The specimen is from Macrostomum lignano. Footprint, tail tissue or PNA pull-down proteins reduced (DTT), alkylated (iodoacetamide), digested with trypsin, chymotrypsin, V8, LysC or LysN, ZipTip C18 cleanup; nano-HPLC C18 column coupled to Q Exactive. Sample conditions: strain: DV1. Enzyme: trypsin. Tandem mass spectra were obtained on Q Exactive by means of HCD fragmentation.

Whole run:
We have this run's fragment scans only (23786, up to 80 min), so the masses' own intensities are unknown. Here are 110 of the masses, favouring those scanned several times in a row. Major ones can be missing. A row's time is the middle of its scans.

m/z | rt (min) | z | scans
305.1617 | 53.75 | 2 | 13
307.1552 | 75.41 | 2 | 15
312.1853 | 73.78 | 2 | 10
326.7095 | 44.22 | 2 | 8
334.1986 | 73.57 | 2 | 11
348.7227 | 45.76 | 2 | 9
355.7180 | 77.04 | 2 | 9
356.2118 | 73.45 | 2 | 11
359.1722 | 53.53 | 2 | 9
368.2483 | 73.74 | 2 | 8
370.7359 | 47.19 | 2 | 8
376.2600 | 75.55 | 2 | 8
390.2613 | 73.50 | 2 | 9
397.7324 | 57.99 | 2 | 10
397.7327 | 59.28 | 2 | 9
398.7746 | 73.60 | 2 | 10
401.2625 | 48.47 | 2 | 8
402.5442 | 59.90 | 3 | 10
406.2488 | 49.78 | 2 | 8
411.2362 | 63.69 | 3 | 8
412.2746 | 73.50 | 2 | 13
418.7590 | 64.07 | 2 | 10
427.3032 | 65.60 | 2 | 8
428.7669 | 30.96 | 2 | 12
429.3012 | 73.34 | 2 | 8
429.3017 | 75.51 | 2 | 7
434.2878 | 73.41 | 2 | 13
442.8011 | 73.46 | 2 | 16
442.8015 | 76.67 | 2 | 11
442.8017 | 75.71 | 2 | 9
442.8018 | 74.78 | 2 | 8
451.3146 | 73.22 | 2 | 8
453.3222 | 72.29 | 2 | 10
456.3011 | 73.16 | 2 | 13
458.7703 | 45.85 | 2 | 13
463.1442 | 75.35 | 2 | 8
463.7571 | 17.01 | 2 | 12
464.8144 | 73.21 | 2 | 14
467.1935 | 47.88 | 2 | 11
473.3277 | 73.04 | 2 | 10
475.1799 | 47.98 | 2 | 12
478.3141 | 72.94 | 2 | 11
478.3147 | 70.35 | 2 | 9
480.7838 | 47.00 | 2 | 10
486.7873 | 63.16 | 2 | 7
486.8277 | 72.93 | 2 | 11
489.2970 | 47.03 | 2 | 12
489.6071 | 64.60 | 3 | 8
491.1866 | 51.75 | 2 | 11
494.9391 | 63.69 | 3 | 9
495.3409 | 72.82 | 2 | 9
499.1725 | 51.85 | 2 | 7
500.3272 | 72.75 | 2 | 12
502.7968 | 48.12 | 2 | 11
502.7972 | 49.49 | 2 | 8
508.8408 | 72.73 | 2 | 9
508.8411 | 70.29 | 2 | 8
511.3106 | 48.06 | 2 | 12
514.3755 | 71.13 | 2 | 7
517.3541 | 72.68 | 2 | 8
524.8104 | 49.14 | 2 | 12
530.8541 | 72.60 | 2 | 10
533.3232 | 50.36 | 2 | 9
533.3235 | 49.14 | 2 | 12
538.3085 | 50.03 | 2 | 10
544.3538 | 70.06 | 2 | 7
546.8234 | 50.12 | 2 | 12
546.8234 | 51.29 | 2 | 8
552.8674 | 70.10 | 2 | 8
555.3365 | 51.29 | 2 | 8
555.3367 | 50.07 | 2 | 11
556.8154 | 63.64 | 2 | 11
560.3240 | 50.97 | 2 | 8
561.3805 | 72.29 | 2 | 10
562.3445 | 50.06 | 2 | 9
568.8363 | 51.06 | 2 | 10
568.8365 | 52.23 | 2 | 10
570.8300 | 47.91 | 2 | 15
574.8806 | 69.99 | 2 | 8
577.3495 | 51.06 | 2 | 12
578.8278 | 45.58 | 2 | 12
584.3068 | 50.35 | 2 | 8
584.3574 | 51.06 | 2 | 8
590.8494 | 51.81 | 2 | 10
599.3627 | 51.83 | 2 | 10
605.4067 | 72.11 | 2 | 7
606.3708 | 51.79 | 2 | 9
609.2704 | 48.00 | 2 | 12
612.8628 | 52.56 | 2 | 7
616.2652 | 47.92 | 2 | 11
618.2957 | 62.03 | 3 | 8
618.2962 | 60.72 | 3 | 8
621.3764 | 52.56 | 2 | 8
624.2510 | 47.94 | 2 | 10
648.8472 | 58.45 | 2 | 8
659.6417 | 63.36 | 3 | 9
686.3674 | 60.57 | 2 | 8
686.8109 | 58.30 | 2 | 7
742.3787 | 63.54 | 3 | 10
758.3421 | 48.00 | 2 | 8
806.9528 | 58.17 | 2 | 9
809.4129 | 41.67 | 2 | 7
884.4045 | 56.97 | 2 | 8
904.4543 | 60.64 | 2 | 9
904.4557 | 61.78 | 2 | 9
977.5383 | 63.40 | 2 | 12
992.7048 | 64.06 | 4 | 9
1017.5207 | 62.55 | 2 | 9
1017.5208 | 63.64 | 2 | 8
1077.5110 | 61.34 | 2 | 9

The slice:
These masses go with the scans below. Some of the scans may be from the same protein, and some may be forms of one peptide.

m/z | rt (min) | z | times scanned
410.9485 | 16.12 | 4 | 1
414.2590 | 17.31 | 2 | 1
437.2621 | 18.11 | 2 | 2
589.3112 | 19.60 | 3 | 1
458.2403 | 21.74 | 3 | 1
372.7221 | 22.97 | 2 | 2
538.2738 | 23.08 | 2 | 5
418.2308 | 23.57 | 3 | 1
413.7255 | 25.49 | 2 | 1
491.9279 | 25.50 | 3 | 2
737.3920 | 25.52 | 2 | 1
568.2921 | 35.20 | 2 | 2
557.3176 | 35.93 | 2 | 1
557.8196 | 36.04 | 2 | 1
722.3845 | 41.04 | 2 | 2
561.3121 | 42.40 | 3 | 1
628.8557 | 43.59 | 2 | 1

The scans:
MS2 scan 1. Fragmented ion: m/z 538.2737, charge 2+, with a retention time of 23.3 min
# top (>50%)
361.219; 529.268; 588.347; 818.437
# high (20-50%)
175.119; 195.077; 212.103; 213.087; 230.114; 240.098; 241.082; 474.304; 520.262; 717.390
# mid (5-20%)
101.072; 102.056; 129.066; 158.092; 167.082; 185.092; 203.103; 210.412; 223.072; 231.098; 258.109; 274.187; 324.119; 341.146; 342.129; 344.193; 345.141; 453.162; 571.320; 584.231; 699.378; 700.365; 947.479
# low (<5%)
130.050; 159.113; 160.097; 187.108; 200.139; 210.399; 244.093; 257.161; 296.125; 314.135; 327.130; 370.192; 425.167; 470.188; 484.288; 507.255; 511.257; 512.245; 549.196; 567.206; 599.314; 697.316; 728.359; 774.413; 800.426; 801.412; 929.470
ID: QETENISVR
Confidence: 99%
Next best: none in contention
Source protein: Uncharacterized protein (BOX15_Mlig017599g1, A0A267EEH9)
Ions assigned:
* 175.119 = y1
* 274.187 = y2
* 361.219 = y3
* 474.304 = y4
* 588.347 = y5
* 717.390 = y6
* 818.437 = y7
* 947.479 = y8
* 258.109 = b2
* 158.092 = y1-NH3
* 257.161 = y2-NH3
* 344.193 = y3-NH3
* 571.320 = y5-NH3
* 699.378 = y6-H2O
* 700.365 = y6-NH3
* 800.426 = y7-H2O
* 801.412 = y7-NH3
* 929.470 = y8-H2O
* 240.098 = b2-H2O
* 241.082 = b2-NH3
* 341.146 = b3-H2O
* 342.129 = b3-NH3
* 470.188 = b4-H2O
* 584.231 = b5-H2O
* 697.316 = b6-H2O
* 101.072 = a1
* 230.114 = a2
* 529.268 = parent-H2O++
* 159.113 = internal SV-CO
* 187.108 = internal SV
* 203.103 = internal ET-CO
* 213.087 = internal ET-H2O
* 231.098 = internal ET
* 244.093 = internal EN
* 327.130 = internal TEN-H2O
* 345.141 = internal TEN
* 102.056 = imm. E

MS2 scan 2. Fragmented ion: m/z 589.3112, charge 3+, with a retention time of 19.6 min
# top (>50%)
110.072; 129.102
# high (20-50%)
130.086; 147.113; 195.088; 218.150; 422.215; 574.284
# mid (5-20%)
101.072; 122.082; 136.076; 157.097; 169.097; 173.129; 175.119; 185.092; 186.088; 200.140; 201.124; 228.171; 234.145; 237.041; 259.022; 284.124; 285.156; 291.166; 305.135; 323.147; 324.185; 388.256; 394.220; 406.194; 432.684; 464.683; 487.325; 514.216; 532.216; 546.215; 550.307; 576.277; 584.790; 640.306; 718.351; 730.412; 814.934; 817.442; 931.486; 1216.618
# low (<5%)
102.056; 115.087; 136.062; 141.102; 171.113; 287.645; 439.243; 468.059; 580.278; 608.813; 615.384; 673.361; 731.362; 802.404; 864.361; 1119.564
ID: HGQVKPSTNSDQVGLAK
Confidence: 99%
Next best: none in contention
Source protein: Uncharacterized protein (BOX15_Mlig022187g2, A0A267E609)
Ions assigned:
* 147.113 = y1
* 218.150 = y2
* 388.256 = y4
* 487.325 = y5
* 615.384 = y6
* 730.412 = y7
* 817.442 = y8
* 931.486 = y9
* 1119.564 = y11
* 1216.618 = y12
* 608.813 = y12++
* 814.934 = y16++
* 195.088 = b2
* 323.147 = b3
* 422.215 = b4
* 550.307 = b5
* 324.185 = b6++
* 576.277 = b11++
* 640.306 = b12++
* 718.351 = b14++
* 129.102 = y1-H2O
* 130.086 = y1-NH3
* 200.140 = y2-H2O
* 201.124 = y2-NH3
* 305.135 = b3-H2O
* 394.220 = a4
* 157.097 = internal VG
* 171.113 = internal GL
* 185.092 = internal PS
* 186.088 = internal GQ
* 228.171 = internal VK
* 285.156 = internal GQV
* 101.072 = imm. Q
* 110.072 = imm. H

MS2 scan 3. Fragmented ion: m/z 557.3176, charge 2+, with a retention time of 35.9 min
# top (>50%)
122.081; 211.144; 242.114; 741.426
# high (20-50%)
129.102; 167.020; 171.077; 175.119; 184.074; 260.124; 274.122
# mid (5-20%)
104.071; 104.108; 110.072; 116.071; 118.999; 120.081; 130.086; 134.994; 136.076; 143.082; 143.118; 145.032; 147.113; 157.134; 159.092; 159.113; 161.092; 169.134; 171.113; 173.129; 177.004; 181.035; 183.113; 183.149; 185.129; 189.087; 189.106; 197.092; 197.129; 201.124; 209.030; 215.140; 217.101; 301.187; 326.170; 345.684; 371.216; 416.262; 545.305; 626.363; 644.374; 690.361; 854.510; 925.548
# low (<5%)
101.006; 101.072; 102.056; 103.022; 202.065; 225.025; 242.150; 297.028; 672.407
ID: STALPVELQR
Confidence: 99%
Next best: none in contention
Source protein: Lipase_3 domain-containing protein (A0A1I8F1J1)
Ions assigned:
* 175.119 = y1
* 416.262 = y3
* 545.305 = y4
* 644.374 = y5
* 741.426 = y6
* 371.216 = y6++
* 854.510 = y7
* 925.548 = y8
* 189.087 = b2
* 260.124 = b3
* 626.363 = y5-H2O
* 171.077 = b2-H2O
* 242.114 = b3-H2O
* 161.092 = a2
* 326.170 = internal PVE
* 101.072 = imm. Q
* 102.056 = imm. E

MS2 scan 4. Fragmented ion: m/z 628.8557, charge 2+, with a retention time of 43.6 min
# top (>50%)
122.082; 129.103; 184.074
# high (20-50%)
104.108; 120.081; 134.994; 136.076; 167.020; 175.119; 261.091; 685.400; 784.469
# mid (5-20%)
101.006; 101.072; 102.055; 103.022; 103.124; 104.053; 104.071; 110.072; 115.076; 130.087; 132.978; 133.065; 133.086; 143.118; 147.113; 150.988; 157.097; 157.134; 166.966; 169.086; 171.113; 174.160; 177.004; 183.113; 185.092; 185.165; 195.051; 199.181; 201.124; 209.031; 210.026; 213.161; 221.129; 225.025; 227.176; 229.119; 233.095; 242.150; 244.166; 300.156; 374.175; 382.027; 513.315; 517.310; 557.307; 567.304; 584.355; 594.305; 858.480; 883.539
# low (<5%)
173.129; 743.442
ID: MELVVTAPIAGR
Confidence: 99%
Next best: none in contention
Source protein: Pyruvate carboxylase (BOX15_Mlig020473g1, A0A267EZ96)
Ions assigned:
* 175.119 = y1
* 513.315 = y5
* 584.355 = y6
* 685.400 = y7
* 784.469 = y8
* 883.539 = y9
* 261.091 = b2
* 374.175 = b3
* 233.095 = a2
* 102.055 = imm. E
* 104.053 = imm. M

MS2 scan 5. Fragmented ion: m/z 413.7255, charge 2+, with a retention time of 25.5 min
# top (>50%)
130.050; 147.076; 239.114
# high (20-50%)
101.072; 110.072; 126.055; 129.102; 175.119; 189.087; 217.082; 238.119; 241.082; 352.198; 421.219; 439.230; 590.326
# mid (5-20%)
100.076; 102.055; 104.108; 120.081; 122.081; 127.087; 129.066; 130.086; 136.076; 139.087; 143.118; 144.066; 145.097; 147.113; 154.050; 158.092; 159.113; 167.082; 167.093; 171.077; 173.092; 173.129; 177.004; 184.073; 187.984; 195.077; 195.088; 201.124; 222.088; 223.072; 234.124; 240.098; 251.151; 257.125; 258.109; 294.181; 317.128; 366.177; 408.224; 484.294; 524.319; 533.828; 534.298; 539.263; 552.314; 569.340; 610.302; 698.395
ID: no peptide assigned

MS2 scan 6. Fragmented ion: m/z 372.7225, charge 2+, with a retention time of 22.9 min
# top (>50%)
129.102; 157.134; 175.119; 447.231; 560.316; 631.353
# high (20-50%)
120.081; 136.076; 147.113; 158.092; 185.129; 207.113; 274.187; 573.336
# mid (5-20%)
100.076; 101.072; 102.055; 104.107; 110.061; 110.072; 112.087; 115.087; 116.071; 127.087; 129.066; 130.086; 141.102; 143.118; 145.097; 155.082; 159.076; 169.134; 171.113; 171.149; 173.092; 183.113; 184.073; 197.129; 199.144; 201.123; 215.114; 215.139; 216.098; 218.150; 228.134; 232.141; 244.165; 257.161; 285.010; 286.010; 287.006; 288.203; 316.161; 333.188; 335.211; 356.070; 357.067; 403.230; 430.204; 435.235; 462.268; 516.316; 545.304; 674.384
ID: IAINTGR
Confidence: 98%
Next best: none in contention
Source protein: Uncharacterized protein (BOX15_Mlig022187g2, A0A267E609)
Ions assigned:
* 175.119 = y1
* 232.141 = y2
* 333.188 = y3
* 447.231 = y4
* 560.316 = y5
* 631.353 = y6
* 185.129 = b2
* 158.092 = y1-NH3
* 215.114 = y2-NH3
* 316.161 = y3-NH3
* 430.204 = y4-NH3
* 157.134 = a2
* 159.076 = internal TG
* 216.098 = internal NT
* 228.134 = internal IN
* 112.087 = imm. R-NH3

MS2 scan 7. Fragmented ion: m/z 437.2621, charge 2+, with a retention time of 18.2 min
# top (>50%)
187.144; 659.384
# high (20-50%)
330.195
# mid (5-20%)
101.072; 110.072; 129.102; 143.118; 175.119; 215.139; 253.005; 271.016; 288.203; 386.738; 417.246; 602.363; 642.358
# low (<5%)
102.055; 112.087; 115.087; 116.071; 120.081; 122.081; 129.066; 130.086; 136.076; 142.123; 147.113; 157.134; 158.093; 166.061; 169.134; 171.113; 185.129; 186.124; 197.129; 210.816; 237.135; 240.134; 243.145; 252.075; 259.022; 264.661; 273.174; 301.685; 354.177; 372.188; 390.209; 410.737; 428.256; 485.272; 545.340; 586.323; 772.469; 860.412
ID: TLGGKEIR
Confidence: 99%
Next best: none in contention
Source protein: Uncharacterized protein (BOX15_Mlig017599g1, A0A267EEH9)
Ions assigned:
* 175.119 = y1
* 288.203 = y2
* 417.246 = y3
* 545.340 = y4
* 273.174 = y4++
* 602.363 = y5
* 301.685 = y5++
* 659.384 = y6
* 330.195 = y6++
* 772.469 = y7
* 386.738 = y7++
* 215.139 = b2
* 586.323 = b6
* 158.093 = y1-NH3
* 264.661 = y4-NH3++
* 642.358 = y6-NH3
* 197.129 = b2-H2O
* 187.144 = a2
* 428.256 = parent-H2O++
* 143.118 = internal LG-CO
* 171.113 = internal LG
* 186.124 = internal GK
* 243.145 = internal GGK
* 372.188 = internal GGKE
* 102.055 = imm. E
* 112.087 = imm. R-NH3

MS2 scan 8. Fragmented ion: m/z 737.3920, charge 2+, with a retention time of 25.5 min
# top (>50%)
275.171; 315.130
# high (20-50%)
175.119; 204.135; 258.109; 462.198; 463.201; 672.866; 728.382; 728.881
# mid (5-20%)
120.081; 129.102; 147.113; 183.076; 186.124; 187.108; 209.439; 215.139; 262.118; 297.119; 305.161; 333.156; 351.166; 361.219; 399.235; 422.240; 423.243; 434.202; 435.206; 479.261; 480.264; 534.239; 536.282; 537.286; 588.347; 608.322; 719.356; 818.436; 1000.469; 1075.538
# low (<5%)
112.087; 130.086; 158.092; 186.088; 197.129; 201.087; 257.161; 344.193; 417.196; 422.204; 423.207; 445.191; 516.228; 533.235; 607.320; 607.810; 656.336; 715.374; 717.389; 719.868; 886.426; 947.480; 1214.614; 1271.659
Against scan 1, this peptide measures about 398.24 Da heavier. Recurring here: that scan's y1, y3, y5, y6, y7 and y8. Shifted by that mass: that scan's b2 to 656.336 (b5 here).
ID: EIRQETENISVR
Confidence: 90%
Next best: none in contention
Source protein: Uncharacterized protein (BOX15_Mlig017599g1, A0A267EEH9)
Ions assigned:
* 175.119 = y1
* 361.219 = y3
* 588.347 = y5
* 717.389 = y6
* 818.436 = y7
* 947.480 = y8
* 1075.538 = y9
* 672.866 = y11++
* 399.235 = b3
* 656.336 = b5
* 886.426 = b7
* 1000.469 = b8
* 158.092 = y1-NH3
* 257.161 = y2-NH3
* 344.193 = y3-NH3
* 1214.614 = y10-NH3
* 607.320 = y10-H2O++
* 607.810 = y10-NH3++
* 435.206 = b7-NH3++
* 215.139 = a2
* 728.382 = parent-H2O++
* 112.087 = imm. R-NH3
* 728.881 = parent-H2O++ 13C

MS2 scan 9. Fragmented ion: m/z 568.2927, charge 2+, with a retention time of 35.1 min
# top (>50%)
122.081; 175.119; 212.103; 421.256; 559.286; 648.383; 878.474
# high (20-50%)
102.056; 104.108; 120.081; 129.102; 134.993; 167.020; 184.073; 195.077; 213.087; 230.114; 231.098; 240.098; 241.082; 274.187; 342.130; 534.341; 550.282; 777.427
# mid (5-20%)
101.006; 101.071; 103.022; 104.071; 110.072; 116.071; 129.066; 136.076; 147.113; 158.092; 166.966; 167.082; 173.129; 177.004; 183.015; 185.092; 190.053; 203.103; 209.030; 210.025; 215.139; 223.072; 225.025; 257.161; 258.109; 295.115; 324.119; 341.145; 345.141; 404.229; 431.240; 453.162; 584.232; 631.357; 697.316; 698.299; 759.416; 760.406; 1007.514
ID: QETENIFVR
Confidence: 99%
Next best: none in contention
Source protein: a variant or close relative of Uncharacterized protein (BOX15_Mlig017599g1, A0A267EEH9)
Ions assigned:
* 175.119 = y1
* 274.187 = y2
* 421.256 = y3
* 534.341 = y4
* 648.383 = y5
* 777.427 = y6
* 878.474 = y7
* 1007.514 = y8
* 258.109 = b2
* 158.092 = y1-NH3
* 257.161 = y2-NH3
* 404.229 = y3-NH3
* 631.357 = y5-NH3
* 759.416 = y6-H2O
* 760.406 = y6-NH3
* 240.098 = b2-H2O
* 241.082 = b2-NH3
* 341.145 = b3-H2O
* 342.130 = b3-NH3
* 584.232 = b5-H2O
* 697.316 = b6-H2O
* 698.299 = b6-NH3
* 101.071 = a1
* 230.114 = a2
* 559.286 = parent-H2O++
* 203.103 = internal ET-CO
* 213.087 = internal ET-H2O
* 231.098 = internal ET
* 345.141 = internal TEN
* 102.056 = imm. E
* 120.081 = imm. F

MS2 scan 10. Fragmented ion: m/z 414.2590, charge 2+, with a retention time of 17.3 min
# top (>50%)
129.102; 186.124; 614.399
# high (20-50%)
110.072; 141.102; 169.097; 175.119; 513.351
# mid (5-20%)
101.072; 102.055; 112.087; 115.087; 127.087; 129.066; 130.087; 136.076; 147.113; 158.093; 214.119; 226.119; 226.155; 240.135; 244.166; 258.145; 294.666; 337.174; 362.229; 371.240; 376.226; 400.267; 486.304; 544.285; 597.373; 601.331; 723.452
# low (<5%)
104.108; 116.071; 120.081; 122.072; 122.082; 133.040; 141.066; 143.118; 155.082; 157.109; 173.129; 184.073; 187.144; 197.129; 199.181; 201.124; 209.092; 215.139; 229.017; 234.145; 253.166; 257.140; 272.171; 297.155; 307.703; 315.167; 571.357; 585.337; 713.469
ID: NVTIRPK
Confidence: 99%
Next best: none in contention
Source protein: Pyruvate carboxylase (BOX15_Mlig020473g1, A0A267EZ96)
Ions assigned:
* 147.113 = y1
* 244.166 = y2
* 400.267 = y3
* 513.351 = y4
* 614.399 = y5
* 307.703 = y5++
* 713.469 = y6
* 214.119 = b2
* 315.167 = b3
* 129.102 = y1-H2O
* 130.087 = y1-NH3
* 226.155 = y2-H2O
* 597.373 = y5-NH3
* 297.155 = b3-H2O
* 186.124 = a2
* 371.240 = internal TIR
* 112.087 = imm. R-NH3

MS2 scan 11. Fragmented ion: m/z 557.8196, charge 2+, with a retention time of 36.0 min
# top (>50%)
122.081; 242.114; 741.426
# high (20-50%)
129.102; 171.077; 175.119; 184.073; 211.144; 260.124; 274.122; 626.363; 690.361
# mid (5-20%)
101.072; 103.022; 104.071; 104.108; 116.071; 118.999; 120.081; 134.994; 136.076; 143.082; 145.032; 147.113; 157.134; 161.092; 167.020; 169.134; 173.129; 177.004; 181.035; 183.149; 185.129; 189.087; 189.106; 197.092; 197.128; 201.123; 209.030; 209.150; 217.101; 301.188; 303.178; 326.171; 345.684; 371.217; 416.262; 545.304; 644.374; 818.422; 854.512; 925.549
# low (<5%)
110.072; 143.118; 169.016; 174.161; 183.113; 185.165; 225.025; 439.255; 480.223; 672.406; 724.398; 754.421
ID: STALPVELQR at M+1
Confidence: 99%
Next best: none in contention
Source protein: Lipase_3 domain-containing protein (A0A1I8F1J1)
Ions assigned:
* 175.119 = y1
* 303.178 = y2
* 416.262 = y3
* 545.304 = y4
* 644.374 = y5
* 741.426 = y6
* 371.217 = y6++
* 854.512 = y7
* 925.549 = y8
* 189.087 = b2
* 260.124 = b3
* 626.363 = y5-H2O
* 724.398 = y6-NH3
* 171.077 = b2-H2O
* 242.114 = b3-H2O
* 161.092 = a2
* 326.171 = internal PVE
* 439.255 = internal LPVE
* 101.072 = imm. Q

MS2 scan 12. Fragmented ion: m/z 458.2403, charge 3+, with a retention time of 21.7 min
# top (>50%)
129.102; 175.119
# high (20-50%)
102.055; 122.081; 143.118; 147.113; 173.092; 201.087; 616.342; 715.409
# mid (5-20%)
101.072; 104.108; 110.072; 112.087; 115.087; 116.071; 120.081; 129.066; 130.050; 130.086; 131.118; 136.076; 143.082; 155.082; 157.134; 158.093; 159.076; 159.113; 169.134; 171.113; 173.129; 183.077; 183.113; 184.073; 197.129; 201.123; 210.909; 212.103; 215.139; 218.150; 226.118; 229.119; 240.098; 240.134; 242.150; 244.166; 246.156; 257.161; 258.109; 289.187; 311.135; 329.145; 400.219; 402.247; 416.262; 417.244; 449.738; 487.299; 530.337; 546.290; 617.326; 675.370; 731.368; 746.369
ID: GLKQEAEAEQAAK
Confidence: 99%
Next best: none in contention
Source protein: Uncharacterized protein (BOX15_Mlig022187g2, A0A267E609)
Ions assigned:
* 147.113 = y1
* 218.150 = y2
* 289.187 = y3
* 417.244 = y4
* 546.290 = y5
* 617.326 = y6
* 746.369 = y7
* 171.113 = b2
* 129.102 = y1-H2O
* 130.086 = y1-NH3
* 201.123 = y2-NH3
* 400.219 = y4-NH3
* 143.118 = a2
* 101.072 = imm. Q
* 102.055 = imm. E

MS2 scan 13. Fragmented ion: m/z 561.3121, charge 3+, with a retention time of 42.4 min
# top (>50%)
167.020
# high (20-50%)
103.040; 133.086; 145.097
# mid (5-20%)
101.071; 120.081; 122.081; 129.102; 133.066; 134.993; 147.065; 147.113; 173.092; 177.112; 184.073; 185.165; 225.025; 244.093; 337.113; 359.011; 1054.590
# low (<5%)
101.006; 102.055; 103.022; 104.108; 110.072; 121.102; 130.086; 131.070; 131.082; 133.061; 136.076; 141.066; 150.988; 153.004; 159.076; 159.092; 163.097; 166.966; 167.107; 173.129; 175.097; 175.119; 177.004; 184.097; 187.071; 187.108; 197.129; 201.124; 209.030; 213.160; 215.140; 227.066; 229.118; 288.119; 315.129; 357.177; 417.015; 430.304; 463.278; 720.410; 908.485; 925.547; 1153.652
ID: TADQLVESGTHILAVK
Confidence: 90%
Next best: none in contention
Source protein: Pyruvate carboxylase (BOX15_Mlig020473g1, A0A267EZ96)
Ions assigned:
* 147.113 = y1
* 430.304 = y4
* 925.547 = y9
* 463.278 = y9++
* 1054.590 = y10
* 1153.652 = y11
* 173.092 = b2
* 288.119 = b3
* 129.102 = y1-H2O
* 130.086 = y1-NH3
* 145.097 = a2
* 101.071 = imm. Q
* 102.055 = imm. E
* 110.072 = imm. H

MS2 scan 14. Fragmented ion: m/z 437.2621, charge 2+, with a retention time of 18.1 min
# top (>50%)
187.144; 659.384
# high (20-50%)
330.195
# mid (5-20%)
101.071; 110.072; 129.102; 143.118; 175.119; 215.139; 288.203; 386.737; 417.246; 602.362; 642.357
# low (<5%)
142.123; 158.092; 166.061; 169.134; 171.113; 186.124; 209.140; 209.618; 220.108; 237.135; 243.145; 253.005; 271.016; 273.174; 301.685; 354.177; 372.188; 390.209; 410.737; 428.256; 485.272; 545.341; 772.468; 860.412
Same precursor as scan 7 and at about the same time. Shared peaks include scan 7's y4, y4++, y5, y5++, y6, y6++, y7 and y7++.
ID: TLGGKEIR
Confidence: 99%
Next best: none in contention
Source protein: Uncharacterized protein (BOX15_Mlig017599g1, A0A267EEH9)
Ions assigned:
* 175.119 = y1
* 288.203 = y2
* 417.246 = y3
* 545.341 = y4
* 273.174 = y4++
* 602.362 = y5
* 301.685 = y5++
* 659.384 = y6
* 330.195 = y6++
* 772.468 = y7
* 386.737 = y7++
* 215.139 = b2
* 158.092 = y1-NH3
* 642.357 = y6-NH3
* 187.144 = a2
* 428.256 = parent-H2O++
* 143.118 = internal LG-CO
* 171.113 = internal LG
* 186.124 = internal GK
* 243.145 = internal GGK
* 372.188 = internal GGKE

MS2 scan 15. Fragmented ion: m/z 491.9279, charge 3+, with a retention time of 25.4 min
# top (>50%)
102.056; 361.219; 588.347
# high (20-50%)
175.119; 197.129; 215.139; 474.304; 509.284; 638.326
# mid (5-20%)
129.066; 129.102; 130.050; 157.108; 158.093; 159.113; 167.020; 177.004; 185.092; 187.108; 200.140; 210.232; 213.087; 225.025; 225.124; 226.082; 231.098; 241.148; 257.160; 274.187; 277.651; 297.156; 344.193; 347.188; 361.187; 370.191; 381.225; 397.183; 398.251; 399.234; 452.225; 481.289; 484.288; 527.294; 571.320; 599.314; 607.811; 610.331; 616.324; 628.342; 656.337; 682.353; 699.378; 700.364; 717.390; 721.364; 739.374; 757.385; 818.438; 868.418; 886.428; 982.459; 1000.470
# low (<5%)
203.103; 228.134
Same neutral mass as scan 8, in a different charge state and at about the same time. The peaks in common include that scan's b5, b7, b8, y1, y3, y5, y6 and y7.
ID: EIRQETENISVR
Confidence: 99%
Next best: none in contention
Source protein: Uncharacterized protein (BOX15_Mlig017599g1, A0A267EEH9)
Ions assigned:
* 175.119 = y1
* 274.187 = y2
* 361.219 = y3
* 474.304 = y4
* 588.347 = y5
* 717.390 = y6
* 818.438 = y7
* 616.324 = y10++
* 399.234 = b3
* 527.294 = b4
* 656.337 = b5
* 757.385 = b6
* 886.428 = b7
* 1000.470 = b8
* 157.108 = y1-H2O
* 158.093 = y1-NH3
* 257.160 = y2-NH3
* 344.193 = y3-NH3
* 571.320 = y5-NH3
* 699.378 = y6-H2O
* 700.364 = y6-NH3
* 607.811 = y10-NH3++
* 225.124 = b2-H2O
* 381.225 = b3-H2O
* 509.284 = b4-H2O
* 638.326 = b5-H2O
* 739.374 = b6-H2O
* 370.191 = b6-H2O++
* 868.418 = b7-H2O
* 982.459 = b8-H2O
* 102.056 = a1
* 215.139 = a2
* 628.342 = a5
* 159.113 = internal SV-CO
* 187.108 = internal SV
* 200.140 = internal NI-CO
* 203.103 = internal ET-CO
* 213.087 = internal ET-H2O
* 228.134 = internal NI
* 231.098 = internal ET
* 398.251 = internal IRQ

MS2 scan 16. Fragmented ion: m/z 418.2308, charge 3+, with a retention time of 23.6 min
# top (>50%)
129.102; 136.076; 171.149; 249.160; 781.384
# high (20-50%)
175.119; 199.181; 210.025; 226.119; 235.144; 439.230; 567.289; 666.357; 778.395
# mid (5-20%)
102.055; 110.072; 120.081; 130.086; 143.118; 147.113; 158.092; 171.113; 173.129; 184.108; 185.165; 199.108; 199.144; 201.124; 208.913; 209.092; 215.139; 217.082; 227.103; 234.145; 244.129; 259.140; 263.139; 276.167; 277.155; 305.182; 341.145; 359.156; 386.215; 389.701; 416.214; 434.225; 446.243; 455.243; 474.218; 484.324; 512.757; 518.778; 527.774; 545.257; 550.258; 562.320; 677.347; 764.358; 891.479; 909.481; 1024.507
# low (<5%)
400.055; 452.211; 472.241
ID: VVYITDKEASK
Confidence: 99%
Next best: none in contention
Source protein: Pyruvate carboxylase (BOX15_Mlig020473g1, A0A267EZ96)
Ions assigned:
* 147.113 = y1
* 234.145 = y2
* 305.182 = y3
* 434.225 = y4
* 562.320 = y5
* 677.347 = y6
* 778.395 = y7
* 389.701 = y7++
* 891.479 = y8
* 446.243 = y8++
* 527.774 = y9++
* 199.144 = b2
* 129.102 = y1-H2O
* 130.086 = y1-NH3
* 416.214 = y4-H2O
* 171.149 = a2
* 474.218 = internal TDKE
* 102.055 = imm. E
* 136.076 = imm. Y
Another precursor seems to contribute: IIDKDVQYTR, 3+, precursor 417.56. Ions: y1 175.119, y2 276.167, y3 439.230, y4 567.289, y5 666.357, y6 781.384, y7 909.481, y8 1024.507

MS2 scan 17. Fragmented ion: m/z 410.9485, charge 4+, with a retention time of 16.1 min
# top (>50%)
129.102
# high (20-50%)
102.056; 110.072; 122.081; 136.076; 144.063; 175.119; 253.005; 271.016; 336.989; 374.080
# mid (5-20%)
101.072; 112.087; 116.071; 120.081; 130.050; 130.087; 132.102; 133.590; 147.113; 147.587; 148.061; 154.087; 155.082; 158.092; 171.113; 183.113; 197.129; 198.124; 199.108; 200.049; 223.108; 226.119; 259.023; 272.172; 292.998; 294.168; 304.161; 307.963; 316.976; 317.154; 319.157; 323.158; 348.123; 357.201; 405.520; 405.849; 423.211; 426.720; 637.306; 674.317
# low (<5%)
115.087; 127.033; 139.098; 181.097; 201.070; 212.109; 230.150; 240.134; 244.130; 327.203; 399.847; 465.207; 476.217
ID: RHEVDKSDPTKPCE
Confidence: 99%
Next best: none in contention
Source protein: Uncharacterized protein (BOX15_Mlig017599g1, A0A267EEH9)
Ions assigned:
* 148.061 = y1
* 348.123 = y3
* 476.217 = y4
* 674.317 = y6
* 294.168 = b2
* 147.587 = b2++
* 423.211 = b3
* 212.109 = b3++
* 637.306 = b5
* 319.157 = b5++
* 426.720 = b7++
* 323.158 = b8+++
* 130.050 = y1-H2O
* 102.056 = imm. E
* 110.072 = imm. H
* 112.087 = imm. R-NH3

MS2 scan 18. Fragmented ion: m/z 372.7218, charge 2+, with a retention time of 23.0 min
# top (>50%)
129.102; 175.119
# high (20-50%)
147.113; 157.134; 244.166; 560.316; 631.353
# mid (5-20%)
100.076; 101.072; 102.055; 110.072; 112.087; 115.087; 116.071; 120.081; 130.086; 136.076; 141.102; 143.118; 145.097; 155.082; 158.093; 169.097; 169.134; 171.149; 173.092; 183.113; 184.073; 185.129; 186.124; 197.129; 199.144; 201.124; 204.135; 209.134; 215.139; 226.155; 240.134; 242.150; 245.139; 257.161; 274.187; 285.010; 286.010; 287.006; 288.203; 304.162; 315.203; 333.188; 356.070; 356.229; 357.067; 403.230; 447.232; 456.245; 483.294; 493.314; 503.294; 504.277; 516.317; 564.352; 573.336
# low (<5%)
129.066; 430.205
The same precursor as scan 6 and at about the same time. Recurring here: scan 6's b2, y1, y3, y4, y5 and y6.
ID: IAINTGR
Confidence: 85%
Next best: none in contention
Source protein: Uncharacterized protein (BOX15_Mlig022187g2, A0A267E609)
Ions assigned:
* 175.119 = y1
* 333.188 = y3
* 447.232 = y4
* 560.316 = y5
* 631.353 = y6
* 185.129 = b2
* 158.093 = y1-NH3
* 430.205 = y4-NH3
* 157.134 = a2
* 112.087 = imm. R-NH3

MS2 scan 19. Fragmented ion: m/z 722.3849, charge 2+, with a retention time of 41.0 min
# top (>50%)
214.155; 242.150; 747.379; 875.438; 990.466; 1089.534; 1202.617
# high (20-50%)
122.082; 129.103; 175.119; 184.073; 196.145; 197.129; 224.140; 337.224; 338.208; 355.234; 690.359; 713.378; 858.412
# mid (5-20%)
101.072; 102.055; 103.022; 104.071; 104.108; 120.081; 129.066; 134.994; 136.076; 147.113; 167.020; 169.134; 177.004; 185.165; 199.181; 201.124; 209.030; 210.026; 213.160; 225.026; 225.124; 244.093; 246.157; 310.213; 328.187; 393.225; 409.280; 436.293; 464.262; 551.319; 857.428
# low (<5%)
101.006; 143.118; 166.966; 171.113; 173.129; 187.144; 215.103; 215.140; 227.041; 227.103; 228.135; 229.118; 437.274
ID: QILVDQGPEAFAR
Confidence: 99%
Next best: none in contention
Source protein: Pyruvate carboxylase (BOX15_Mlig020473g1, A0A267EZ96)
Ions assigned:
* 175.119 = y1
* 246.157 = y2
* 393.225 = y3
* 464.262 = y4
* 690.359 = y6
* 747.379 = y7
* 875.438 = y8
* 990.466 = y9
* 1089.534 = y10
* 1202.617 = y11
* 242.150 = b2
* 355.234 = b3
* 857.428 = y8-H2O
* 858.412 = y8-NH3
* 224.140 = b2-H2O
* 225.124 = b2-NH3
* 337.224 = b3-H2O
* 338.208 = b3-NH3
* 436.293 = b4-H2O
* 437.274 = b4-NH3
* 551.319 = b5-H2O
* 101.072 = a1
* 214.155 = a2
* 713.378 = parent-H2O++
* 185.165 = internal LV-CO
* 213.160 = internal LV
* 215.103 = internal VD
* 227.103 = internal PE
* 244.093 = internal DQ
* 328.187 = internal LVD
* 102.055 = imm. E
* 120.081 = imm. F

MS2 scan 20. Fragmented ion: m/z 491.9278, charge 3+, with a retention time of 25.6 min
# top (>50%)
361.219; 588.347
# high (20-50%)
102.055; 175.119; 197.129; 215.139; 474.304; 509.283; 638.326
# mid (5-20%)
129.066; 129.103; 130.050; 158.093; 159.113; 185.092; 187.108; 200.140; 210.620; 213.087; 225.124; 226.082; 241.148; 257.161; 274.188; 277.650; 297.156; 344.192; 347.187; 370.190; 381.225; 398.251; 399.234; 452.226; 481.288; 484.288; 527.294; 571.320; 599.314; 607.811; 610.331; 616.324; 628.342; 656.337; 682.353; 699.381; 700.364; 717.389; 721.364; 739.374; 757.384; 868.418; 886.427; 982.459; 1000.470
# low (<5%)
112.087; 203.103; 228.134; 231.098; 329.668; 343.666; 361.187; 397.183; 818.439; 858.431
Same precursor as scan 15 and at about the same time. Recurring here: scan 15's y1, y2, y3, y4, y5, y6, y7 and y10++.
ID: EIRQETENISVR
Confidence: 99%
Next best: none in contention
Source protein: Uncharacterized protein (BOX15_Mlig017599g1, A0A267EEH9)
Ions assigned:
* 175.119 = y1
* 274.188 = y2
* 361.219 = y3
* 474.304 = y4
* 588.347 = y5
* 717.389 = y6
* 818.439 = y7
* 616.324 = y10++
* 399.234 = b3
* 527.294 = b4
* 656.337 = b5
* 757.384 = b6
* 886.427 = b7
* 1000.470 = b8
* 158.093 = y1-NH3
* 257.161 = y2-NH3
* 344.192 = y3-NH3
* 571.320 = y5-NH3
* 699.381 = y6-H2O
* 700.364 = y6-NH3
* 607.811 = y10-NH3++
* 225.124 = b2-H2O
* 381.225 = b3-H2O
* 509.283 = b4-H2O
* 638.326 = b5-H2O
* 739.374 = b6-H2O
* 370.190 = b6-H2O++
* 868.418 = b7-H2O
* 982.459 = b8-H2O
* 102.055 = a1
* 215.139 = a2
* 628.342 = a5
* 858.431 = a7
* 159.113 = internal SV-CO
* 187.108 = internal SV
* 200.140 = internal NI-CO
* 203.103 = internal ET-CO
* 213.087 = internal ET-H2O
* 228.134 = internal NI
* 231.098 = internal ET
* 398.251 = internal IRQ
* 112.087 = imm. R-NH3

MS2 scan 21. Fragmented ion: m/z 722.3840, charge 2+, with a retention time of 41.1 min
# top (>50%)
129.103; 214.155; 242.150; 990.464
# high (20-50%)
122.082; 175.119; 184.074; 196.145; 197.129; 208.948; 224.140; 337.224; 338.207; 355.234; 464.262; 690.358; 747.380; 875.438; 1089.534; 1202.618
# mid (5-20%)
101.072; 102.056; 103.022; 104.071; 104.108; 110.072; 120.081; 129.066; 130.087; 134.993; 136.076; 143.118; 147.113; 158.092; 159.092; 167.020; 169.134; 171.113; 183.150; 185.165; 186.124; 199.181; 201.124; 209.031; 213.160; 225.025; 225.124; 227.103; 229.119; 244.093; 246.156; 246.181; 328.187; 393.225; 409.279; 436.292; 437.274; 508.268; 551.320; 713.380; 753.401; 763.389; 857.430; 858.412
The same precursor as scan 19 and at about the same time. Recurring here: that scan's y3, y4, y6, y7, y8, y9, y10 and y11.
ID: QILVDQGPEAFAR
Confidence: 99%
Next best: none in contention
Source protein: Pyruvate carboxylase (BOX15_Mlig020473g1, A0A267EZ96)
Ions assigned:
* 175.119 = y1
* 246.156 = y2
* 393.225 = y3
* 464.262 = y4
* 690.358 = y6
* 747.380 = y7
* 875.438 = y8
* 990.464 = y9
* 1089.534 = y10
* 1202.618 = y11
* 242.150 = b2
* 355.234 = b3
* 158.092 = y1-NH3
* 857.430 = y8-H2O
* 858.412 = y8-NH3
* 224.140 = b2-H2O
* 225.124 = b2-NH3
* 337.224 = b3-H2O
* 338.207 = b3-NH3
* 436.292 = b4-H2O
* 437.274 = b4-NH3
* 551.320 = b5-H2O
* 101.072 = a1
* 214.155 = a2
* 713.380 = parent-H2O++
* 185.165 = internal LV-CO
* 213.160 = internal LV
* 227.103 = internal PE
* 244.093 = internal DQ
* 328.187 = internal LVD
* 102.056 = imm. E
* 120.081 = imm. F

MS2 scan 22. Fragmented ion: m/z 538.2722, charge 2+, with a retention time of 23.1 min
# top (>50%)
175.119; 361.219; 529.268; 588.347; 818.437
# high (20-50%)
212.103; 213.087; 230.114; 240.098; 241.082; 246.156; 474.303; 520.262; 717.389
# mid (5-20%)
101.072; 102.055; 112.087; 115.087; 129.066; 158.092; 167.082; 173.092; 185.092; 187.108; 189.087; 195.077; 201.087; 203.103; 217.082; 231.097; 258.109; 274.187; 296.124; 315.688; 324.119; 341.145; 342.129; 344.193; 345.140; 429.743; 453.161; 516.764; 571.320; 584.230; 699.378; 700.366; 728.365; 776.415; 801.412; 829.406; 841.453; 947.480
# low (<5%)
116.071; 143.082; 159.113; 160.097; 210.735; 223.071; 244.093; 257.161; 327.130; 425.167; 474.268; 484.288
The same precursor as scan 1 and at about the same time. Shared peaks include that scan's y1, y2, y3, y4, y5, y6, y7 and y8.
ID: QETENISVR
Confidence: 99%
Next best: none in contention
Source protein: Uncharacterized protein (BOX15_Mlig017599g1, A0A267EEH9)
Ions assigned:
* 175.119 = y1
* 274.187 = y2
* 361.219 = y3
* 474.303 = y4
* 588.347 = y5
* 717.389 = y6
* 818.437 = y7
* 947.480 = y8
* 258.109 = b2
* 158.092 = y1-NH3
* 257.161 = y2-NH3
* 344.193 = y3-NH3
* 571.320 = y5-NH3
* 699.378 = y6-H2O
* 700.366 = y6-NH3
* 801.412 = y7-NH3
* 240.098 = b2-H2O
* 241.082 = b2-NH3
* 341.145 = b3-H2O
* 342.129 = b3-NH3
* 584.230 = b5-H2O
* 101.072 = a1
* 230.114 = a2
* 529.268 = parent-H2O++
* 159.113 = internal SV-CO
* 187.108 = internal SV
* 203.103 = internal ET-CO
* 213.087 = internal ET-H2O
* 231.097 = internal ET
* 244.093 = internal EN
* 327.130 = internal TEN-H2O
* 345.140 = internal TEN
* 102.055 = imm. E
* 112.087 = imm. R-NH3

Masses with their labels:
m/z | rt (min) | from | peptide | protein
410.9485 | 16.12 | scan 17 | RHEVDKSDPTKPCE | Uncharacterized protein (A0A267EEH9)
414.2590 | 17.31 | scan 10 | NVTIRPK | Pyruvate carboxylase (A0A267EZ96)
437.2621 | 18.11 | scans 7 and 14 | TLGGKEIR | Uncharacterized protein (A0A267EEH9)
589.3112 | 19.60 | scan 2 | HGQVKPSTNSDQVGLAK | Uncharacterized protein (A0A267E609)
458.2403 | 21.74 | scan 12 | GLKQEAEAEQAAK | Uncharacterized protein (A0A267E609)
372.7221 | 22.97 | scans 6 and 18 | IAINTGR | Uncharacterized protein (A0A267E609)
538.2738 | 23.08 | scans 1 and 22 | QETENISVR | Uncharacterized protein (A0A267EEH9)
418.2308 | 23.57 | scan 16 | VVYITDKEASK | Pyruvate carboxylase (A0A267EZ96)
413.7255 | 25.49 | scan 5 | not assigned | -
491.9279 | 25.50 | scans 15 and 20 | EIRQETENISVR | Uncharacterized protein (A0A267EEH9)
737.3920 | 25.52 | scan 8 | EIRQETENISVR | Uncharacterized protein (A0A267EEH9)
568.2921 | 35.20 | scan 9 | QETENIFVR | a variant or close relative of Uncharacterized protein (A0A267EEH9)
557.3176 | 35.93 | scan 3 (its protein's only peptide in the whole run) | STALPVELQR | Lipase_3 domain-containing protein (A0A1I8F1J1) (rests on one peptide)
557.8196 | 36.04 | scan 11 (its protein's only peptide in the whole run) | STALPVELQR at M+1 | Lipase_3 domain-containing protein (A0A1I8F1J1) (rests on one peptide)
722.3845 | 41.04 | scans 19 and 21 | QILVDQGPEAFAR | Pyruvate carboxylase (A0A267EZ96)
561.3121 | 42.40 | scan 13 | TADQLVESGTHILAVK | Pyruvate carboxylase (A0A267EZ96)
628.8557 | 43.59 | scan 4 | MELVVTAPIAGR | Pyruvate carboxylase (A0A267EZ96)

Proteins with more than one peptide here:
- Scans 1, 7, 8, 9, 14, 15, 17, 20 and 22: 5 peptides of Uncharacterized protein (BOX15_Mlig017599g1, A0A267EEH9) or of its close relatives.
- Scans 2, 6, 12 and 18: 3 peptides of Uncharacterized protein (BOX15_Mlig022187g2, A0A267E609). These scans cover residues 132-144, 164-170 and 208-224 of its 238 residues.
- Scans 4, 10, 13, 16, 19 and 21: 5 peptides of Pyruvate carboxylase (BOX15_Mlig020473g1, A0A267EZ96). These scans cover residues 562-574, 743-758, 1102-1119 and 1161-1172 of its 1194 residues.